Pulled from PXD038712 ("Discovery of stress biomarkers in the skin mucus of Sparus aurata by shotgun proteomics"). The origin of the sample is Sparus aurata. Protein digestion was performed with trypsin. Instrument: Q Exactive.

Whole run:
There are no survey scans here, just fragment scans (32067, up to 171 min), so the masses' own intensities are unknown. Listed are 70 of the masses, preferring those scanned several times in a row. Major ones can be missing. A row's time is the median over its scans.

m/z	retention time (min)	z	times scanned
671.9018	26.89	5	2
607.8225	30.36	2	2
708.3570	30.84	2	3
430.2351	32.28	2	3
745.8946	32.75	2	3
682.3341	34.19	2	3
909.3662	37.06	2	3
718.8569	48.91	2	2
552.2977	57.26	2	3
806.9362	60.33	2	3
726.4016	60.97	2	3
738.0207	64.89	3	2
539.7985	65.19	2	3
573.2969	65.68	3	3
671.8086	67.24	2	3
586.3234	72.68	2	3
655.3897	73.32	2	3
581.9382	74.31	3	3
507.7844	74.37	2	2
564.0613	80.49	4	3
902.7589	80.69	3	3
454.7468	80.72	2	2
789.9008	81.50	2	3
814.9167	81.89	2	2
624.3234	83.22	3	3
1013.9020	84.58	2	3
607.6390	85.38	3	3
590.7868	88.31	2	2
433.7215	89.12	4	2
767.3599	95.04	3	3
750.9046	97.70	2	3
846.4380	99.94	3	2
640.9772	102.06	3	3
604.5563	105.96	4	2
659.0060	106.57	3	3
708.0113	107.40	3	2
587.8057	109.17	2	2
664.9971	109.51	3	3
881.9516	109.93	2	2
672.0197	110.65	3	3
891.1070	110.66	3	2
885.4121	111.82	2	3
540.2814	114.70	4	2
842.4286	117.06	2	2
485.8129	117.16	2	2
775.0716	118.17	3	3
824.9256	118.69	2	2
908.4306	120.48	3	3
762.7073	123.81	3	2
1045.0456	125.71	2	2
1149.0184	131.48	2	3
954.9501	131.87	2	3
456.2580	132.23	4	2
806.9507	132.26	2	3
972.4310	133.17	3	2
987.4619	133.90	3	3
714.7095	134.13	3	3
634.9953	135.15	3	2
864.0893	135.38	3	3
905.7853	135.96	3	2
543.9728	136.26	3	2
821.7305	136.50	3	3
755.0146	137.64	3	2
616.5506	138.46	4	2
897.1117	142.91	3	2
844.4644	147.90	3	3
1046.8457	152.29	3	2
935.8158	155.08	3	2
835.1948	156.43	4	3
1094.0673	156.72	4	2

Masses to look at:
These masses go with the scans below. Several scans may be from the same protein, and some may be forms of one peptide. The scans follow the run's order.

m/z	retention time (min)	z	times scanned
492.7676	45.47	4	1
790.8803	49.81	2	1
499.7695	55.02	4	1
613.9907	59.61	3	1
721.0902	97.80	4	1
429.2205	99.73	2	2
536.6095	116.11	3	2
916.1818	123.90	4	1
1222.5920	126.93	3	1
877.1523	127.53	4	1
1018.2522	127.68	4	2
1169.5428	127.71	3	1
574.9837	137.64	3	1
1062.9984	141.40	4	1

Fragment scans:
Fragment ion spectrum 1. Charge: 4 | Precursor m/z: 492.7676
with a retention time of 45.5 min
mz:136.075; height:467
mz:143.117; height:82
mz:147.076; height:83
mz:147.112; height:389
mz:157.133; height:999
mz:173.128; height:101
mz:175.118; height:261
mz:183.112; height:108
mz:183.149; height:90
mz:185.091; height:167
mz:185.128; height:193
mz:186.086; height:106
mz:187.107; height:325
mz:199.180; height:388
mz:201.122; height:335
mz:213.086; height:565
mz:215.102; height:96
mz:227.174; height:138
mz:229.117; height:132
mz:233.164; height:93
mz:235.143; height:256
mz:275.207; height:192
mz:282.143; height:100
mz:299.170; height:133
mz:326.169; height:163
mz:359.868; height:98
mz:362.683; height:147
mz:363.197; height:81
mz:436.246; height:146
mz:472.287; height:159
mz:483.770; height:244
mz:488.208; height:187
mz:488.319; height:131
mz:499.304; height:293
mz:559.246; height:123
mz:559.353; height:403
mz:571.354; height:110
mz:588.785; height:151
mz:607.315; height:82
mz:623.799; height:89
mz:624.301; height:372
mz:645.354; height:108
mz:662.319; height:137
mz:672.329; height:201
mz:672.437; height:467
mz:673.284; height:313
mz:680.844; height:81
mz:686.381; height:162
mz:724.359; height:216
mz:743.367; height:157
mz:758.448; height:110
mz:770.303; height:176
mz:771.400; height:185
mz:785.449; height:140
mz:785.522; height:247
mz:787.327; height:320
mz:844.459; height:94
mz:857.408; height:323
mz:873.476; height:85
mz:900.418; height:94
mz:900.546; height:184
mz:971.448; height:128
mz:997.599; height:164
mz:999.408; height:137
Match: AISREDANNPDILANVKK (near certain, 99%)
Protein: RRM domain-containing protein (A0A671Y6Y4)
Peak annotations:
147.112 y1+
157.133 a2+
185.128 b2+
275.207 y2+
299.170 internal LAN
326.169 internal PDI
488.208 internal SRED
488.319 y4+
499.304 y9++
559.353 y5+
672.329 b6+
672.437 y6+
743.367 b7+
785.522 y7+
857.408 b8+
900.546 y8+
971.448 b9+
997.599 y9+

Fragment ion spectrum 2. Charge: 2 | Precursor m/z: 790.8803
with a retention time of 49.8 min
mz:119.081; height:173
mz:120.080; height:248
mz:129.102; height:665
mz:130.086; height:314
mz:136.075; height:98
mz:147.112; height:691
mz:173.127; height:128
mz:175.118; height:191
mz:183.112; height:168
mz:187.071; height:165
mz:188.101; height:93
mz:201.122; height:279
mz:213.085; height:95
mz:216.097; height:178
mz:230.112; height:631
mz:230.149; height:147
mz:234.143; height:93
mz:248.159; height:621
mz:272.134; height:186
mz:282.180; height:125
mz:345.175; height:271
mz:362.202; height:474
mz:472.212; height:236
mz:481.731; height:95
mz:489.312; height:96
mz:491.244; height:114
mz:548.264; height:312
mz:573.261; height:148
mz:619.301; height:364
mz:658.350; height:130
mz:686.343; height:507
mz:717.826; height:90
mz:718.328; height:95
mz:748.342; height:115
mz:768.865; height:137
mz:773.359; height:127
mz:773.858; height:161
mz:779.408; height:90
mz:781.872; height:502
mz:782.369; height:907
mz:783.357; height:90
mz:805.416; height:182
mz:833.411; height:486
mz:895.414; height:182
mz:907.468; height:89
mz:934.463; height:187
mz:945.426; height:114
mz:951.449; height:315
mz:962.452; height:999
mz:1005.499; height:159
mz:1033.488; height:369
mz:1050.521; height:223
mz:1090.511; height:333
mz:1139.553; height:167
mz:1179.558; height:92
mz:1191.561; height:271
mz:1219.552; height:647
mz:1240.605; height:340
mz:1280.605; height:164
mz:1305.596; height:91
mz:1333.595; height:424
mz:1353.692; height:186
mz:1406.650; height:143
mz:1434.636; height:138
Match: RDAETLFEAGENTK (near certain, 99%)
Protein: Annexin (LOC115592787, A0A671XRZ8)
Peak annotations:
120.080 F immonium
129.102 y1-H2O+
130.086 y1-NH3+
147.112 y1+
187.071 internal DA
188.101 internal NT-CO
216.097 internal NT
230.149 y2-H2O+
248.159 y2+
272.134 b2+
345.175 y3-NH3+
362.202 y3+
472.212 b4+
481.731 b8++
491.244 y4+
548.264 y5+
573.261 b5+
619.301 y6+
658.350 a6+
686.343 b6+
717.826 b13++
718.328 b13++ 13C
748.342 y7+
781.872 precursor-H2O++
782.369 precursor-NH3++
805.416 a7+
833.411 b7+
895.414 y8+
934.463 a8+
945.426 b8-NH3+
962.452 b8+
1005.499 a9+
1033.488 b9+
1090.511 b10+
1191.561 a11+
1219.552 b11+
1305.596 a12+
1333.595 b12+
1406.650 a13+
1434.636 b13+

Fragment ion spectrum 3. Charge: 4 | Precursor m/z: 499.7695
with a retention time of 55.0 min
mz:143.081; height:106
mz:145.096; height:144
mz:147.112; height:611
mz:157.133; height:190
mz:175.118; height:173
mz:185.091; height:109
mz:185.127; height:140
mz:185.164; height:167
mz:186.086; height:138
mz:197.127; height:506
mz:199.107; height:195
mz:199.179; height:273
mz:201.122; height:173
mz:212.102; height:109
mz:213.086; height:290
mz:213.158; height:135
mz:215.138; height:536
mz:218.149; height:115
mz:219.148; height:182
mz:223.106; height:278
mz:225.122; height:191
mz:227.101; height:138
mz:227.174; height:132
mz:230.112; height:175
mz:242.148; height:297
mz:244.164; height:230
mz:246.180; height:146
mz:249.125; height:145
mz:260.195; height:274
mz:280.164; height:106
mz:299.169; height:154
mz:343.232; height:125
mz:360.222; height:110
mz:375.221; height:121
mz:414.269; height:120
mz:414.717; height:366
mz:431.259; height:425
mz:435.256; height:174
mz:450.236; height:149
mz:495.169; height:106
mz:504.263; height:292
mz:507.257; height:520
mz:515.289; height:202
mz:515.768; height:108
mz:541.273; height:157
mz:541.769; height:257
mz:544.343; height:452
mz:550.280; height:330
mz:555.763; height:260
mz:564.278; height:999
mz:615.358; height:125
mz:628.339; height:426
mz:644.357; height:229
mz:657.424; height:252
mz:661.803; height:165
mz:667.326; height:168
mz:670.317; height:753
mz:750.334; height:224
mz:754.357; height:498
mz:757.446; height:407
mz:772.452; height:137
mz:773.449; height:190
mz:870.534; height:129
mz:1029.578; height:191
Match: RAISREDANNPDILANVK (near certain, 99%)
Protein: RRM domain-containing protein (A0A671Y6Y4)
Peak annotations:
147.112 y1+
246.180 y2+
299.169 internal LAN
360.222 y3+
414.717 b7++
431.259 y4+
435.256 y8++
450.236 b8++
507.257 b9++
544.343 y5+
555.763 b10-NH3++
564.278 b10++
657.424 y6+
661.803 b12-NH3++
670.317 b12++
772.452 y7+

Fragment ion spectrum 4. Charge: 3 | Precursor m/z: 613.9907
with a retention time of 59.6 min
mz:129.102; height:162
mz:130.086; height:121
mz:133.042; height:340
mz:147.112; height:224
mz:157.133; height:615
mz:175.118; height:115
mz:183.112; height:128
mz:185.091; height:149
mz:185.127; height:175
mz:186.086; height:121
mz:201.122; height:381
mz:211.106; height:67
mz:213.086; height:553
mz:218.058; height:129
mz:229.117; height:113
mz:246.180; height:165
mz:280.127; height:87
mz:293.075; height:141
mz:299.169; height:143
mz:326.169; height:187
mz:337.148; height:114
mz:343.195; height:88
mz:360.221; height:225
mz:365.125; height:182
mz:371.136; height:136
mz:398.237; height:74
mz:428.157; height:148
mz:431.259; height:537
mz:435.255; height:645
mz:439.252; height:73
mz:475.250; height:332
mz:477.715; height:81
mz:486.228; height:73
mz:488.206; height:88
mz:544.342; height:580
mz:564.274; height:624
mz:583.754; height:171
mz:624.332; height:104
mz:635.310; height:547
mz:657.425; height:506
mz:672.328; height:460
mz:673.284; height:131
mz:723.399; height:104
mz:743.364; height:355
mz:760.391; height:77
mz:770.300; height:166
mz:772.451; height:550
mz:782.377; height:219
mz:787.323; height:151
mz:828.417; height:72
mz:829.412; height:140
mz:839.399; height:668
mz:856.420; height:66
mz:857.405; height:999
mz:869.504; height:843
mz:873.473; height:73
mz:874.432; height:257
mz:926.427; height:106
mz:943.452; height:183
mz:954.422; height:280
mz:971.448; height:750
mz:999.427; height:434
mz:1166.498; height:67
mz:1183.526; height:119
Against scan 1, the neutral mass is about 128.09 Da lighter. The peaks in common include scan 1's b2+, b6+, b7+, b8+, b9+ and y1+. Shifted by that mass: that scan's y4+ to 360.221 (y3+ here), y5+ to 431.259 (y4+ here), y6+ to 544.342 (y5+ here), y7+ to 657.425 (y6+ here), y8+ to 772.451 (y7+ here).
Match: AISREDANNPDILANVK (near certain, 99%)
Protein: RRM domain-containing protein (A0A671Y6Y4)
Peak annotations:
129.102 y1-H2O+
130.086 y1-NH3+
147.112 y1+
157.133 a2+
183.112 internal IS-H2O
185.091 internal PD-CO
185.127 b2+
186.086 internal AN
201.122 internal IS
213.086 internal PD
246.180 y2+
299.169 internal LAN
326.169 internal PDI
343.195 y3-NH3+
360.221 y3+
398.237 internal LANV
431.259 y4+
435.255 y8++
439.252 internal PDIL
477.715 b9-NH3++
486.228 b9++
488.206 internal SRED
544.342 y5+
583.754 b11-NH3++
624.332 internal PDILAN
657.425 y6+
672.328 b6+
743.364 b7+
772.451 y7+
828.417 y15++
829.412 a8+
839.399 b8-H2O+
857.405 b8+
869.504 y8+
943.452 a9+
954.422 b9-NH3+
971.448 b9+
1166.498 b11-NH3+
1183.526 b11+
Further peaks fit a co-eluting peptide: EVC(+57.02)GFAPYER, charge 2, m/z 614.28; its peaks: y1+ 175.118, b2+ 229.117, y4+ 564.274, y5+ 635.310, y6+ 782.377, y8+ 999.427

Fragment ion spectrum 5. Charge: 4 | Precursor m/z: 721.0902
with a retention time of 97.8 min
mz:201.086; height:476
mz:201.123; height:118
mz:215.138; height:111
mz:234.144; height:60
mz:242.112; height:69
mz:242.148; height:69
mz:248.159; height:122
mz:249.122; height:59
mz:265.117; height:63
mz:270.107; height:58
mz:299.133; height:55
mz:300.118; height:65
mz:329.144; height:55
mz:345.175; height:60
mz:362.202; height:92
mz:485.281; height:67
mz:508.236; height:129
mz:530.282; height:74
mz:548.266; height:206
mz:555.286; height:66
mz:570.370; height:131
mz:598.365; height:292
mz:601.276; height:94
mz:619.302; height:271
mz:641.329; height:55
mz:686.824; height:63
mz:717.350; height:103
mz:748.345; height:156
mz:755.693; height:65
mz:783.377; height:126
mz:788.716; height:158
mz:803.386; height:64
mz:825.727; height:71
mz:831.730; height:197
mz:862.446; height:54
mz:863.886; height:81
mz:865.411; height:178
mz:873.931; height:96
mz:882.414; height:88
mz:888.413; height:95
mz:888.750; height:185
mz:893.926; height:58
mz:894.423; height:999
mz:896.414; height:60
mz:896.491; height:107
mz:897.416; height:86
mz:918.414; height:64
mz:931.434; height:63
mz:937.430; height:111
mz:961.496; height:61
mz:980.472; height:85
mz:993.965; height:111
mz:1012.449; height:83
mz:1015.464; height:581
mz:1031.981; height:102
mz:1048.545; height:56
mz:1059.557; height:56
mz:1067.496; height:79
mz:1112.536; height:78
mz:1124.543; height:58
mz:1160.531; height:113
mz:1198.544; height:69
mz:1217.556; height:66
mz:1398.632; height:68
Against scan 2, the neutral mass is about 1300.59 Da heavier. Shared peaks include scan 2's y2+, y3+, y5+, y6+ and y7+.
Match: AESTEVDNDLARRDAETLFEAGENTK (near certain, 99%)
Protein: Annexin (LOC115592787, A0A671XRZ8)
Peak annotations:
201.086 b2+
215.138 internal TL
248.159 y2+
270.107 b3-H2O+
329.144 internal VDN
345.175 y3-NH3+
362.202 y3+
548.266 y5+
619.302 y6+
717.350 y19+++
748.345 y7+
755.693 y20+++
788.716 y21+++
831.730 y22+++
865.411 y23+++
894.423 y24+++
937.430 b17++
993.965 b18++
1067.496 b19++

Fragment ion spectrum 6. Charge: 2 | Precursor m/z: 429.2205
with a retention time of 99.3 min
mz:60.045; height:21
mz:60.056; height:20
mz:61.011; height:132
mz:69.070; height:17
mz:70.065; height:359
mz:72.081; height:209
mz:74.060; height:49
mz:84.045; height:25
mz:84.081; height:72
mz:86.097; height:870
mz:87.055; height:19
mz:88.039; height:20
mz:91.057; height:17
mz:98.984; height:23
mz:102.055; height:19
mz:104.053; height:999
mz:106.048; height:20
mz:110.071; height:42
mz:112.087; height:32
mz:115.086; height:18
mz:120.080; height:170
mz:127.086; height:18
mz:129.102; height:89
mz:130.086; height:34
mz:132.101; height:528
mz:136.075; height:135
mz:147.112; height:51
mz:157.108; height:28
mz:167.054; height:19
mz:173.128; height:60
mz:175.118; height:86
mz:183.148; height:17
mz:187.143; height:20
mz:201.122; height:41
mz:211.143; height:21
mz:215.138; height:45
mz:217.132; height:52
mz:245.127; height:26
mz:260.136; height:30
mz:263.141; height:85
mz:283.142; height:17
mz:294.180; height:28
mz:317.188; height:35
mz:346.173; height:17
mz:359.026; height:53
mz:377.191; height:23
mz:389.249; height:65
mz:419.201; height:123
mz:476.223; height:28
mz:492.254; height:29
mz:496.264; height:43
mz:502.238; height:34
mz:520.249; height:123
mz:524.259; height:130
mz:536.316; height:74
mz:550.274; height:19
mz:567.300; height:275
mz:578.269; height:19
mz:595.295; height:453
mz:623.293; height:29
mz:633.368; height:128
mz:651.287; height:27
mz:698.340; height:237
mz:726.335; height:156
Match: RAHTEMI (toss-up, 45%); else another sequence or form (toss-up, 55%)
Protein: Formin-like protein 13 (LOC115585609, A0A671U026), if the peptide is right
Peak annotations:
74.060 T immonium
84.045 E-H2O immonium
86.097 L/I immonium
102.055 E immonium
104.053 M immonium
110.071 H immonium
112.087 R-NH3 immonium
132.101 y1+
263.141 y2+
567.300 a5+
578.269 b5-NH3+
595.295 b5+
698.340 a6+
726.335 b6+

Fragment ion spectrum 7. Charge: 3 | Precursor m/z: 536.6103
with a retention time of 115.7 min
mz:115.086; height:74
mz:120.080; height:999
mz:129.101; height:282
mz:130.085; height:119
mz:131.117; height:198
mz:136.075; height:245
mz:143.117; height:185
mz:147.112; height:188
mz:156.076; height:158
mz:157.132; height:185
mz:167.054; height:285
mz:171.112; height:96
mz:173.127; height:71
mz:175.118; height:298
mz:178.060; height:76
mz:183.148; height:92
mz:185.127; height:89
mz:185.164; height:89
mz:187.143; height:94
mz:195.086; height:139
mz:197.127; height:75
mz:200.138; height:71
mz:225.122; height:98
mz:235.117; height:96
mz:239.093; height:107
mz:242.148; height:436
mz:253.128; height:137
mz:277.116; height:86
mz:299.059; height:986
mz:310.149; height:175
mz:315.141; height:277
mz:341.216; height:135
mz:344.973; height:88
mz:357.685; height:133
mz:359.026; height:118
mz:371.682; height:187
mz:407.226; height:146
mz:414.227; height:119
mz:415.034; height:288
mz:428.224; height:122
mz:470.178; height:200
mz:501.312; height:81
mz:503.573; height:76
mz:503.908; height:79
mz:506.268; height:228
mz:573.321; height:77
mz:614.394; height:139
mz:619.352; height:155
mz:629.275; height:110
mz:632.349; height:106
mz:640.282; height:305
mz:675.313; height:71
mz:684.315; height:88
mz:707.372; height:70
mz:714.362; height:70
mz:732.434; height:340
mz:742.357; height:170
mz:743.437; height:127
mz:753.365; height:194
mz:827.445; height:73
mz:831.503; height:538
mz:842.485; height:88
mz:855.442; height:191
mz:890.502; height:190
Match: GHYRDILLGLC(+57.02)GPH (near certain, 99%)
Protein: Annexin (LOC115592787, A0A671XRZ8)
Peak annotations:
136.075 Y immonium
156.076 y1+
195.086 b2+
235.117 y2-H2O+
253.128 y2+
310.149 y3+
315.141 b5++
371.682 b6++
428.224 b7++
470.178 y4+
629.275 b5+
640.282 y6+
714.362 a6+
742.357 b6+
753.365 y7+
827.445 a7+
855.442 b7+
Further peaks fit a co-eluting peptide: LQVILPFSR, charge 2, m/z 536.83; its peaks: y1+ 175.118, b2+ 242.148, b3+ 341.216, y4+ 506.268, y5+ 619.352, y6+ 732.434, y7+ 831.503

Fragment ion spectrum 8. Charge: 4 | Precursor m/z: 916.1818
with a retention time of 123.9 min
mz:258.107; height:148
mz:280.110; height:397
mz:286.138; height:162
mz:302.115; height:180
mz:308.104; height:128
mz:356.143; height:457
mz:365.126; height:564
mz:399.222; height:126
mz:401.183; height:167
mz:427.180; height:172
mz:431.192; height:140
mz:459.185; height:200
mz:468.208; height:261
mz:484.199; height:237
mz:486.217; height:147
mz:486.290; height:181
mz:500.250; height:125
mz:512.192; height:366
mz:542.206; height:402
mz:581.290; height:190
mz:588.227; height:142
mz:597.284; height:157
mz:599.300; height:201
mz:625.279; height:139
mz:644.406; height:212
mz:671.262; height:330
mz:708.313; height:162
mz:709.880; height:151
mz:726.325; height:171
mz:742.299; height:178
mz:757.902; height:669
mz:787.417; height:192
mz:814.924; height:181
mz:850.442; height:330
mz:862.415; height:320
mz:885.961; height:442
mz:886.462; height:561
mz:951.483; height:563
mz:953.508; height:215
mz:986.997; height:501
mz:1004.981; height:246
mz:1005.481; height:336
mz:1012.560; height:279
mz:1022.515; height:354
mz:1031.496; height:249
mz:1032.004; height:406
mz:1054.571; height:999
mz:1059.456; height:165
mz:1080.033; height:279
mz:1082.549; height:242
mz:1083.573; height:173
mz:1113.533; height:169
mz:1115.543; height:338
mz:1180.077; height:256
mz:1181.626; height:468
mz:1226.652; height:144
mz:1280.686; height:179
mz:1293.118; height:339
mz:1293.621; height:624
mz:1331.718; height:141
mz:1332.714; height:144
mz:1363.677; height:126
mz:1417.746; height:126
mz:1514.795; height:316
Match: C(+57.02)FGFITYSTPEEADAAMAANPHVVEGHDVELKR (near certain, 99%)
Protein: RRM domain-containing protein (A0A671Y6Y4)
Peak annotations:
258.107 internal ADA
280.110 a2+
286.138 internal STP
308.104 b2+
356.143 internal PEE
365.126 b3+
427.180 internal PEEA
484.199 a4+
512.192 b4+
542.206 internal PEEAD
597.284 a5+
625.279 b5+
644.406 y5+
708.313 b6-H2O+
726.325 b6+
757.902 y13++
814.924 y14++
850.442 y15++
862.415 y24+++
885.961 y16++
886.462 y16++ 13C
951.483 y17++
953.508 y8+
986.997 y18++
1022.515 y19++
1059.456 b9-H2O+
1080.033 y20++
1082.549 y9+
1115.543 y21++
1180.077 y22++
1181.626 y10+
1280.686 y11+
1293.118 y24++
1293.621 y24++ 13C
1417.746 y12+
1514.795 y13+

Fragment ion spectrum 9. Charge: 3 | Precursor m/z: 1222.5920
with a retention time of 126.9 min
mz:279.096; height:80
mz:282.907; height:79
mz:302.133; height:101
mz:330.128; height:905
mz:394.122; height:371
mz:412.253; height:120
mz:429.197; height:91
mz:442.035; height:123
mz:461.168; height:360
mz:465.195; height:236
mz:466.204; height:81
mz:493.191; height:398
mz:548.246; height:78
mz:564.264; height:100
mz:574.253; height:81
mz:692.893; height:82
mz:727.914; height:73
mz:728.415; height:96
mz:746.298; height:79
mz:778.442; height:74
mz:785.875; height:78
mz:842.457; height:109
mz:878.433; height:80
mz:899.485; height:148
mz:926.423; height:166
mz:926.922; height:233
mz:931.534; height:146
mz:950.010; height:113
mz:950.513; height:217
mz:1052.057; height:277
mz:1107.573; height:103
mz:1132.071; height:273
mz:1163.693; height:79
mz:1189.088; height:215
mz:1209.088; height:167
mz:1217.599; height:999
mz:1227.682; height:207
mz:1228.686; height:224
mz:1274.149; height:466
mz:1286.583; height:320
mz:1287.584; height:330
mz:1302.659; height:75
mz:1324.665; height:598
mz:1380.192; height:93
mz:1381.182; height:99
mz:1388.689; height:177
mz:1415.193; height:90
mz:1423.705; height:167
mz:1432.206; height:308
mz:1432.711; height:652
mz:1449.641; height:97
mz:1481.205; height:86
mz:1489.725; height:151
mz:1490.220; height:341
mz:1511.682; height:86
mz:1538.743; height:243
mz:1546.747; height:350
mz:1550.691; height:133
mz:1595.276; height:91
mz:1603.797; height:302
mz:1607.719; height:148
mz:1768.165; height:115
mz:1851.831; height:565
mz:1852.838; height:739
Match: DDVMLNDSQTLGNC(+57.02)GFTNQTARPQAPATVGLAFR (near certain, 99%)
Protein: Elongin-B (elob, A0A671YFT1)
Peak annotations:
302.133 a3+
330.128 b3+
461.168 b4+
574.253 b5+
727.914 y14++
728.415 y14++ 13C
778.442 y15++
842.457 y16++
899.485 y17++
931.534 y9+
950.010 y18++
950.513 y18++ 13C
1052.057 y20++
1132.071 y21++
1189.088 y22++
1209.088 y23-NH3++
1217.599 y23++
1227.682 y12+
1228.686 y12+ 13C
1274.149 y24++
1324.665 y25++
1380.192 y26-NH3++
1388.689 y26++
1423.705 y27-NH3++
1432.206 y27++
1432.711 y27++ 13C
1481.205 y28-NH3++
1489.725 y28++
1490.220 y28++ 13C
1546.747 y29++

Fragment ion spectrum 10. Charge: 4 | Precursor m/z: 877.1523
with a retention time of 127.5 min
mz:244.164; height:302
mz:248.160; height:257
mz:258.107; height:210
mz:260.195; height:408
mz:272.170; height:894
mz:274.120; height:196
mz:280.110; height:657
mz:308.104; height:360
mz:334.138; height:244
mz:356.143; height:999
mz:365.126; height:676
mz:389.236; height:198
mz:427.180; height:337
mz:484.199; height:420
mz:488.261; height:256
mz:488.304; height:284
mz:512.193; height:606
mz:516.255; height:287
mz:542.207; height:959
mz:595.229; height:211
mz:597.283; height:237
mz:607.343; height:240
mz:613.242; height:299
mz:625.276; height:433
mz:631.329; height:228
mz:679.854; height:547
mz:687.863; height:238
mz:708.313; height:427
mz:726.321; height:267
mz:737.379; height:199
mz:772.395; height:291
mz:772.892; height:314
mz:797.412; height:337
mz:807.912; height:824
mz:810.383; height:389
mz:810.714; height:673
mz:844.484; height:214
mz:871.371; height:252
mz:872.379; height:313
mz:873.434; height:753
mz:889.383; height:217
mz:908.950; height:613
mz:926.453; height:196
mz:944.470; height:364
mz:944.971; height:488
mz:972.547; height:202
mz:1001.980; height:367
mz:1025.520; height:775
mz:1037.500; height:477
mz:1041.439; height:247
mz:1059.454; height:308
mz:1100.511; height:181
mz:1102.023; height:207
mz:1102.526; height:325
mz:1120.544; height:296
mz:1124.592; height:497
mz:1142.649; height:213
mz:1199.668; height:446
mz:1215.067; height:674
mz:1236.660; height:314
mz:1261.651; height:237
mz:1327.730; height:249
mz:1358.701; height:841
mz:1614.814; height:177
Relative to scan 8, this peptide measures about 156.12 Da lighter. Shared peaks include that scan's b2+, b3+, b4+, b5+ and b6+. Moved by the same mass, divided by the ion's charge: that scan's y10+ to 1025.520 (y9+ here), y11+ to 1124.592 (y10+ here), y12+ to 1261.651 (y11+ here), y13+ to 1358.701 (y12+ here), y13++ to 679.854 (y12++ here).
Match: C(+57.02)FGFITYSTPEEADAAMAANPHVVEGHDVELK (near certain, 99%)
Protein: RRM domain-containing protein (A0A671Y6Y4)
Peak annotations:
258.107 internal ADA
260.195 y2+
274.120 internal AAM
280.110 a2+
308.104 b2+
356.143 internal PEE
365.126 b3+
389.236 y3+
427.180 internal PEEA
484.199 a4+
488.304 y4+
512.193 b4+
542.207 internal PEEAD
597.283 a5+
613.242 internal PEEADA
625.276 b5+
631.329 y11++
679.854 y12++
708.313 b6-H2O+
726.321 b6+
772.395 y14++
772.892 y14++ 13C
797.412 y7+
807.912 y15++
810.383 y23+++
810.714 y23+++ 13C
871.371 b7-H2O+
873.434 y16++
889.383 b7+
908.950 y17++
926.453 y8+
944.470 y18++
944.971 y18++ 13C
1001.980 y19++
1025.520 y9+
1037.500 y20++
1059.454 b9-H2O+
1102.023 y21++
1102.526 y21++ 13C
1124.592 y10+
1215.067 y23++
1261.651 y11+
1358.701 y12+
1614.814 y15+

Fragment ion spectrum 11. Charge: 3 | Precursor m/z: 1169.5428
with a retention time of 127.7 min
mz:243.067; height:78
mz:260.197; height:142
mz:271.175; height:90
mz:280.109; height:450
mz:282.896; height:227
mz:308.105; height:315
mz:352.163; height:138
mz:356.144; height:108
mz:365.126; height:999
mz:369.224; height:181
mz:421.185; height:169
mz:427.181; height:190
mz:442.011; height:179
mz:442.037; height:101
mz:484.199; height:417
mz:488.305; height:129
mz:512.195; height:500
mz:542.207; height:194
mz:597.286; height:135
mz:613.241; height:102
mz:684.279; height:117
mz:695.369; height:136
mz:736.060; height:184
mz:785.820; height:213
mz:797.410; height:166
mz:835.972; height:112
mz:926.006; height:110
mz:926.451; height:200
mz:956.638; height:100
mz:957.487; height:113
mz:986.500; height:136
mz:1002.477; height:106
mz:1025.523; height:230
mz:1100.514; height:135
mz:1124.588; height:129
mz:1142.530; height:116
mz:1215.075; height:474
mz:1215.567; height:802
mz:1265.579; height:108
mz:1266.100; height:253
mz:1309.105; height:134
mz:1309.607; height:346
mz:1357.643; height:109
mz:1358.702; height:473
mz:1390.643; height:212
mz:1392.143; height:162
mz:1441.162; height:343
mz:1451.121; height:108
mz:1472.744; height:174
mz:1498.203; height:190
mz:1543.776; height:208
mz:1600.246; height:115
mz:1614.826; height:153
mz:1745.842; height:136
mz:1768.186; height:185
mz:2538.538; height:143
Match: C(+57.02)FGFITYSTPEEADAAMAANPHVVEGHDVELK with an M+1 precursor (near certain, 99%)
Protein: RRM domain-containing protein (A0A671Y6Y4)
Peak annotations:
260.197 y2+
280.109 a2+
308.105 b2+
352.163 internal FGF
356.144 internal PEE
365.126 b3+
427.181 internal PEEA
484.199 a4+
488.305 y4+
512.195 b4+
542.207 internal PEEAD
613.241 internal PEEADA
797.410 y7+
926.451 y8+
1025.523 y9+
1124.588 y10+
1215.075 y23++
1215.567 y23++ 13C
1265.579 y24++
1309.105 y25++
1309.607 y25++ 13C
1358.702 y12+
1390.643 y26++
1441.162 y27++
1472.744 y13+
1543.776 y14+
1614.826 y15+
1745.842 y16+

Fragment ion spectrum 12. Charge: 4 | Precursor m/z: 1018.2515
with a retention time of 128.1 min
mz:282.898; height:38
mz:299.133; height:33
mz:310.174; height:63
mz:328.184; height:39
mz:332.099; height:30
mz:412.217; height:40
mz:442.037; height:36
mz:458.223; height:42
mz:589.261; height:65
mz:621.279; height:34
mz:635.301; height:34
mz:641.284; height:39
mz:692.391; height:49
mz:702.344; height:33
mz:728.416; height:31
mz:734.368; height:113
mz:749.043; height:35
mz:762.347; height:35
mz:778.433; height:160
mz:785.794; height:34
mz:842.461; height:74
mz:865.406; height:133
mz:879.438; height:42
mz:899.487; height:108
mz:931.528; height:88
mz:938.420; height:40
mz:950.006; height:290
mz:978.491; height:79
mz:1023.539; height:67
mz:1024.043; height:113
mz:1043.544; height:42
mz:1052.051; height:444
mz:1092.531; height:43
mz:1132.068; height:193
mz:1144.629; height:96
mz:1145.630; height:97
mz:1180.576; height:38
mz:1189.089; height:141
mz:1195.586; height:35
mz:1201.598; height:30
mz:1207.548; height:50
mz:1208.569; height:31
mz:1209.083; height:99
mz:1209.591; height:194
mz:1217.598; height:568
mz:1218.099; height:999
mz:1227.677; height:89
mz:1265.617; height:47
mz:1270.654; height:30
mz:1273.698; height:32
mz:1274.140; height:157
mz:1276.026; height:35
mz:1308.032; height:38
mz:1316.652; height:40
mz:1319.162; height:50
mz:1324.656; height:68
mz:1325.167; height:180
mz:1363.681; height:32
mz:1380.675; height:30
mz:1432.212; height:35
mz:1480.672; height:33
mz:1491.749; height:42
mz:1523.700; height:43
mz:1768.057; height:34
Against scan 9, this peptide measures about 404.22 Da heavier. Shared peaks include scan 9's y18++, y20++, y21++, y22++, y23++, y24++, y25++ and y27++. Moved by the same mass: that scan's b3+ to 734.368 (b6+ here), b4+ to 865.406 (b7+ here), b5+ to 978.491 (b8+ here).
Match: LYKDDVMLNDSQTLGNC(+57.02)GFTNQTARPQAPATVGLAFR (near certain, 99%)
Protein: Elongin-B (elob, A0A671YFT1)
Peak annotations:
332.099 internal GNC(+57.02)
458.223 internal KDDV
635.301 b5+
692.391 y13++
734.368 b6+
762.347 b13++
778.433 y15++
842.461 y16++
865.406 b7+
899.487 y17++
931.528 y9+
950.006 y18++
978.491 b8+
1023.539 y19++
1024.043 y19++ 13C
1043.544 y20-NH3++
1052.051 y20++
1092.531 b9+
1132.068 y21++
1180.576 y22-NH3++
1189.089 y22++
1207.548 b10+
1209.083 y23-NH3++
1209.591 y23-NH3++ 13C
1217.598 y23++
1218.099 y23++ 13C
1227.677 y12+
1265.617 y24-NH3++
1274.140 y24++
1324.656 y25++
1325.167 y25++ 13C
1432.212 y27++
1523.700 b13+

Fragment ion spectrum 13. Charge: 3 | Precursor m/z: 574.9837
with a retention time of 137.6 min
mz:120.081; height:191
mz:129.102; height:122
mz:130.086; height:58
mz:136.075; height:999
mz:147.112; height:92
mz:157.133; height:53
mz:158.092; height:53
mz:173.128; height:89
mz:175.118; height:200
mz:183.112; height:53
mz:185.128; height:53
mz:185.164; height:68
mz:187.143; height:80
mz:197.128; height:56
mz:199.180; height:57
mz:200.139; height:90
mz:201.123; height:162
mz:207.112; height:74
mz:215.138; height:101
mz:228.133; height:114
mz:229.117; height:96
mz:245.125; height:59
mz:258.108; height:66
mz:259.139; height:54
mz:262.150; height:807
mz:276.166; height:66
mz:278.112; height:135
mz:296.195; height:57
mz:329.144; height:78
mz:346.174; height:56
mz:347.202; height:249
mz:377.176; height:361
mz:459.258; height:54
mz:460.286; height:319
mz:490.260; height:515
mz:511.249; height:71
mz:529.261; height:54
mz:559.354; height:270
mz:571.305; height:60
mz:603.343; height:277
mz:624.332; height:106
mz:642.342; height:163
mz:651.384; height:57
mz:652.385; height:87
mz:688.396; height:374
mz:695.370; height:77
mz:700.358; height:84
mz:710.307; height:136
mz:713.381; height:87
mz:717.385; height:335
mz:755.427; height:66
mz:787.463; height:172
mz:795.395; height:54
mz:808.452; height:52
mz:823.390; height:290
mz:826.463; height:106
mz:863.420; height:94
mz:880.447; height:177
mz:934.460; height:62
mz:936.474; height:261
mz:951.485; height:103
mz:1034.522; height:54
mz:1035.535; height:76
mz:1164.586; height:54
Match: GLGTHEDILVEVLATR (near certain, 99%)
Protein: Annexin (LOC115592787, A0A671XRZ8)
Peak annotations:
158.092 y1-NH3+
175.118 y1+
200.139 a3+
228.133 b3+
259.139 y2-NH3+
276.166 y2+
347.202 y3+
460.286 y4+
559.354 y5+
688.396 y6+
710.307 b7+
787.463 y7+
795.395 a8+
823.390 b8+
936.474 b9+
1035.535 b10+
1164.586 b11+

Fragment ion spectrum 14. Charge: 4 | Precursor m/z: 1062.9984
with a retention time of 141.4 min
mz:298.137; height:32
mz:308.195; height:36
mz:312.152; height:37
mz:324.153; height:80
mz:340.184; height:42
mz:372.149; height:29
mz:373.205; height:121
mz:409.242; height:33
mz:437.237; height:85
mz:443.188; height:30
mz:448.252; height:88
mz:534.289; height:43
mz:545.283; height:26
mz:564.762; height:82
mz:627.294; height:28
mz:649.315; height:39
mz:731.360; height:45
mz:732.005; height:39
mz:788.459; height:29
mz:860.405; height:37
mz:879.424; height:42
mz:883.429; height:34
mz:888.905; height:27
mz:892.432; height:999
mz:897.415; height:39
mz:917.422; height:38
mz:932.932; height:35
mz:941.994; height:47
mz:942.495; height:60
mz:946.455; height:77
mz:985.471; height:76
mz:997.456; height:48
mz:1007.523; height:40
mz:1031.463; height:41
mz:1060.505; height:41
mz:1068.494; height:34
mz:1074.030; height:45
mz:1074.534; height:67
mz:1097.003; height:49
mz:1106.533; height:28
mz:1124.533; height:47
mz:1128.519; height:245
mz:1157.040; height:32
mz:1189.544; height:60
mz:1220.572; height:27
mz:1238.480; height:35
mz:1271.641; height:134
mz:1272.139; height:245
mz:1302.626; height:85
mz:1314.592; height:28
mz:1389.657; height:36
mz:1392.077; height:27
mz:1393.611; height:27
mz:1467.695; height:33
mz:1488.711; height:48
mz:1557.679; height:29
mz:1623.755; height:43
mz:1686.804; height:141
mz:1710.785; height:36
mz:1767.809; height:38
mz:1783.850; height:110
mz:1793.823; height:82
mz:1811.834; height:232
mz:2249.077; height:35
Match: LGDDSFEQLRVESFSTPPELPDVMKPQDSGSTANEQAVQ (toss-up, 60%); else another sequence or form (toss-up, 40%)
Protein: Elongin-B (elob, A0A671YFT1), if the peptide is right
Peak annotations:
860.405 y8+
897.415 b16-H2O++
1124.533 b20++
1389.657 b12+
1623.755 b14+
1710.785 b15+
1793.823 b16-H2O+
1811.834 b16+

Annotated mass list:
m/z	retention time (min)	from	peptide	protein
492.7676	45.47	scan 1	AISREDANNPDILANVKK	RRM domain-containing protein (A0A671Y6Y4)
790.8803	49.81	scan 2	RDAETLFEAGENTK	Annexin (A0A671XRZ8)
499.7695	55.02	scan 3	RAISREDANNPDILANVK	RRM domain-containing protein (A0A671Y6Y4)
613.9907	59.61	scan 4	AISREDANNPDILANVK	RRM domain-containing protein (A0A671Y6Y4)
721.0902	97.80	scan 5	AESTEVDNDLARRDAETLFEAGENTK	Annexin (A0A671XRZ8)
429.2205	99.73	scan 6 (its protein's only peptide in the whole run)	RAHTEMI (only a guess)	Formin-like protein 13 (A0A671U026), if the peptide is right (rests on one peptide)
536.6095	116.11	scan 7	GHYRDILLGLC(+57.02)GPH	Annexin (A0A671XRZ8)
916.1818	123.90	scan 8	C(+57.02)FGFITYSTPEEADAAMAANPHVVEGHDVELKR	RRM domain-containing protein (A0A671Y6Y4)
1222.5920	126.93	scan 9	DDVMLNDSQTLGNC(+57.02)GFTNQTARPQAPATVGLAFR	elob
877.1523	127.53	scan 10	C(+57.02)FGFITYSTPEEADAAMAANPHVVEGHDVELK	RRM domain-containing protein (A0A671Y6Y4)
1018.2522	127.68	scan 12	LYKDDVMLNDSQTLGNC(+57.02)GFTNQTARPQAPATVGLAFR	elob
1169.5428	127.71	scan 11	C(+57.02)FGFITYSTPEEADAAMAANPHVVEGHDVELK with an M+1 precursor	RRM domain-containing protein (A0A671Y6Y4)
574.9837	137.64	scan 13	GLGTHEDILVEVLATR	Annexin (A0A671XRZ8)
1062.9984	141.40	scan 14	LGDDSFEQLRVESFSTPPELPDVMKPQDSGSTANEQAVQ (uncertain)	elob, if the peptide is right

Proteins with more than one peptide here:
- Scans 1, 3, 4, 8, 10 and 11: 5 peptides of RRM domain-containing protein (A0A671Y6Y4). These scans cover residues 48-98 of its 244 residues.
- Scans 2, 5, 7 and 13: 4 peptides of Annexin (LOC115592787, A0A671XRZ8). These scans cover residues 129-144, 189-214 and 333-346 of its 346 residues.
- Scans 9 and 12: 2 peptides of Elongin-B (elob, A0A671YFT1). These scans cover residues 39-75 of its 114 residues. Scan 14 may belong here too.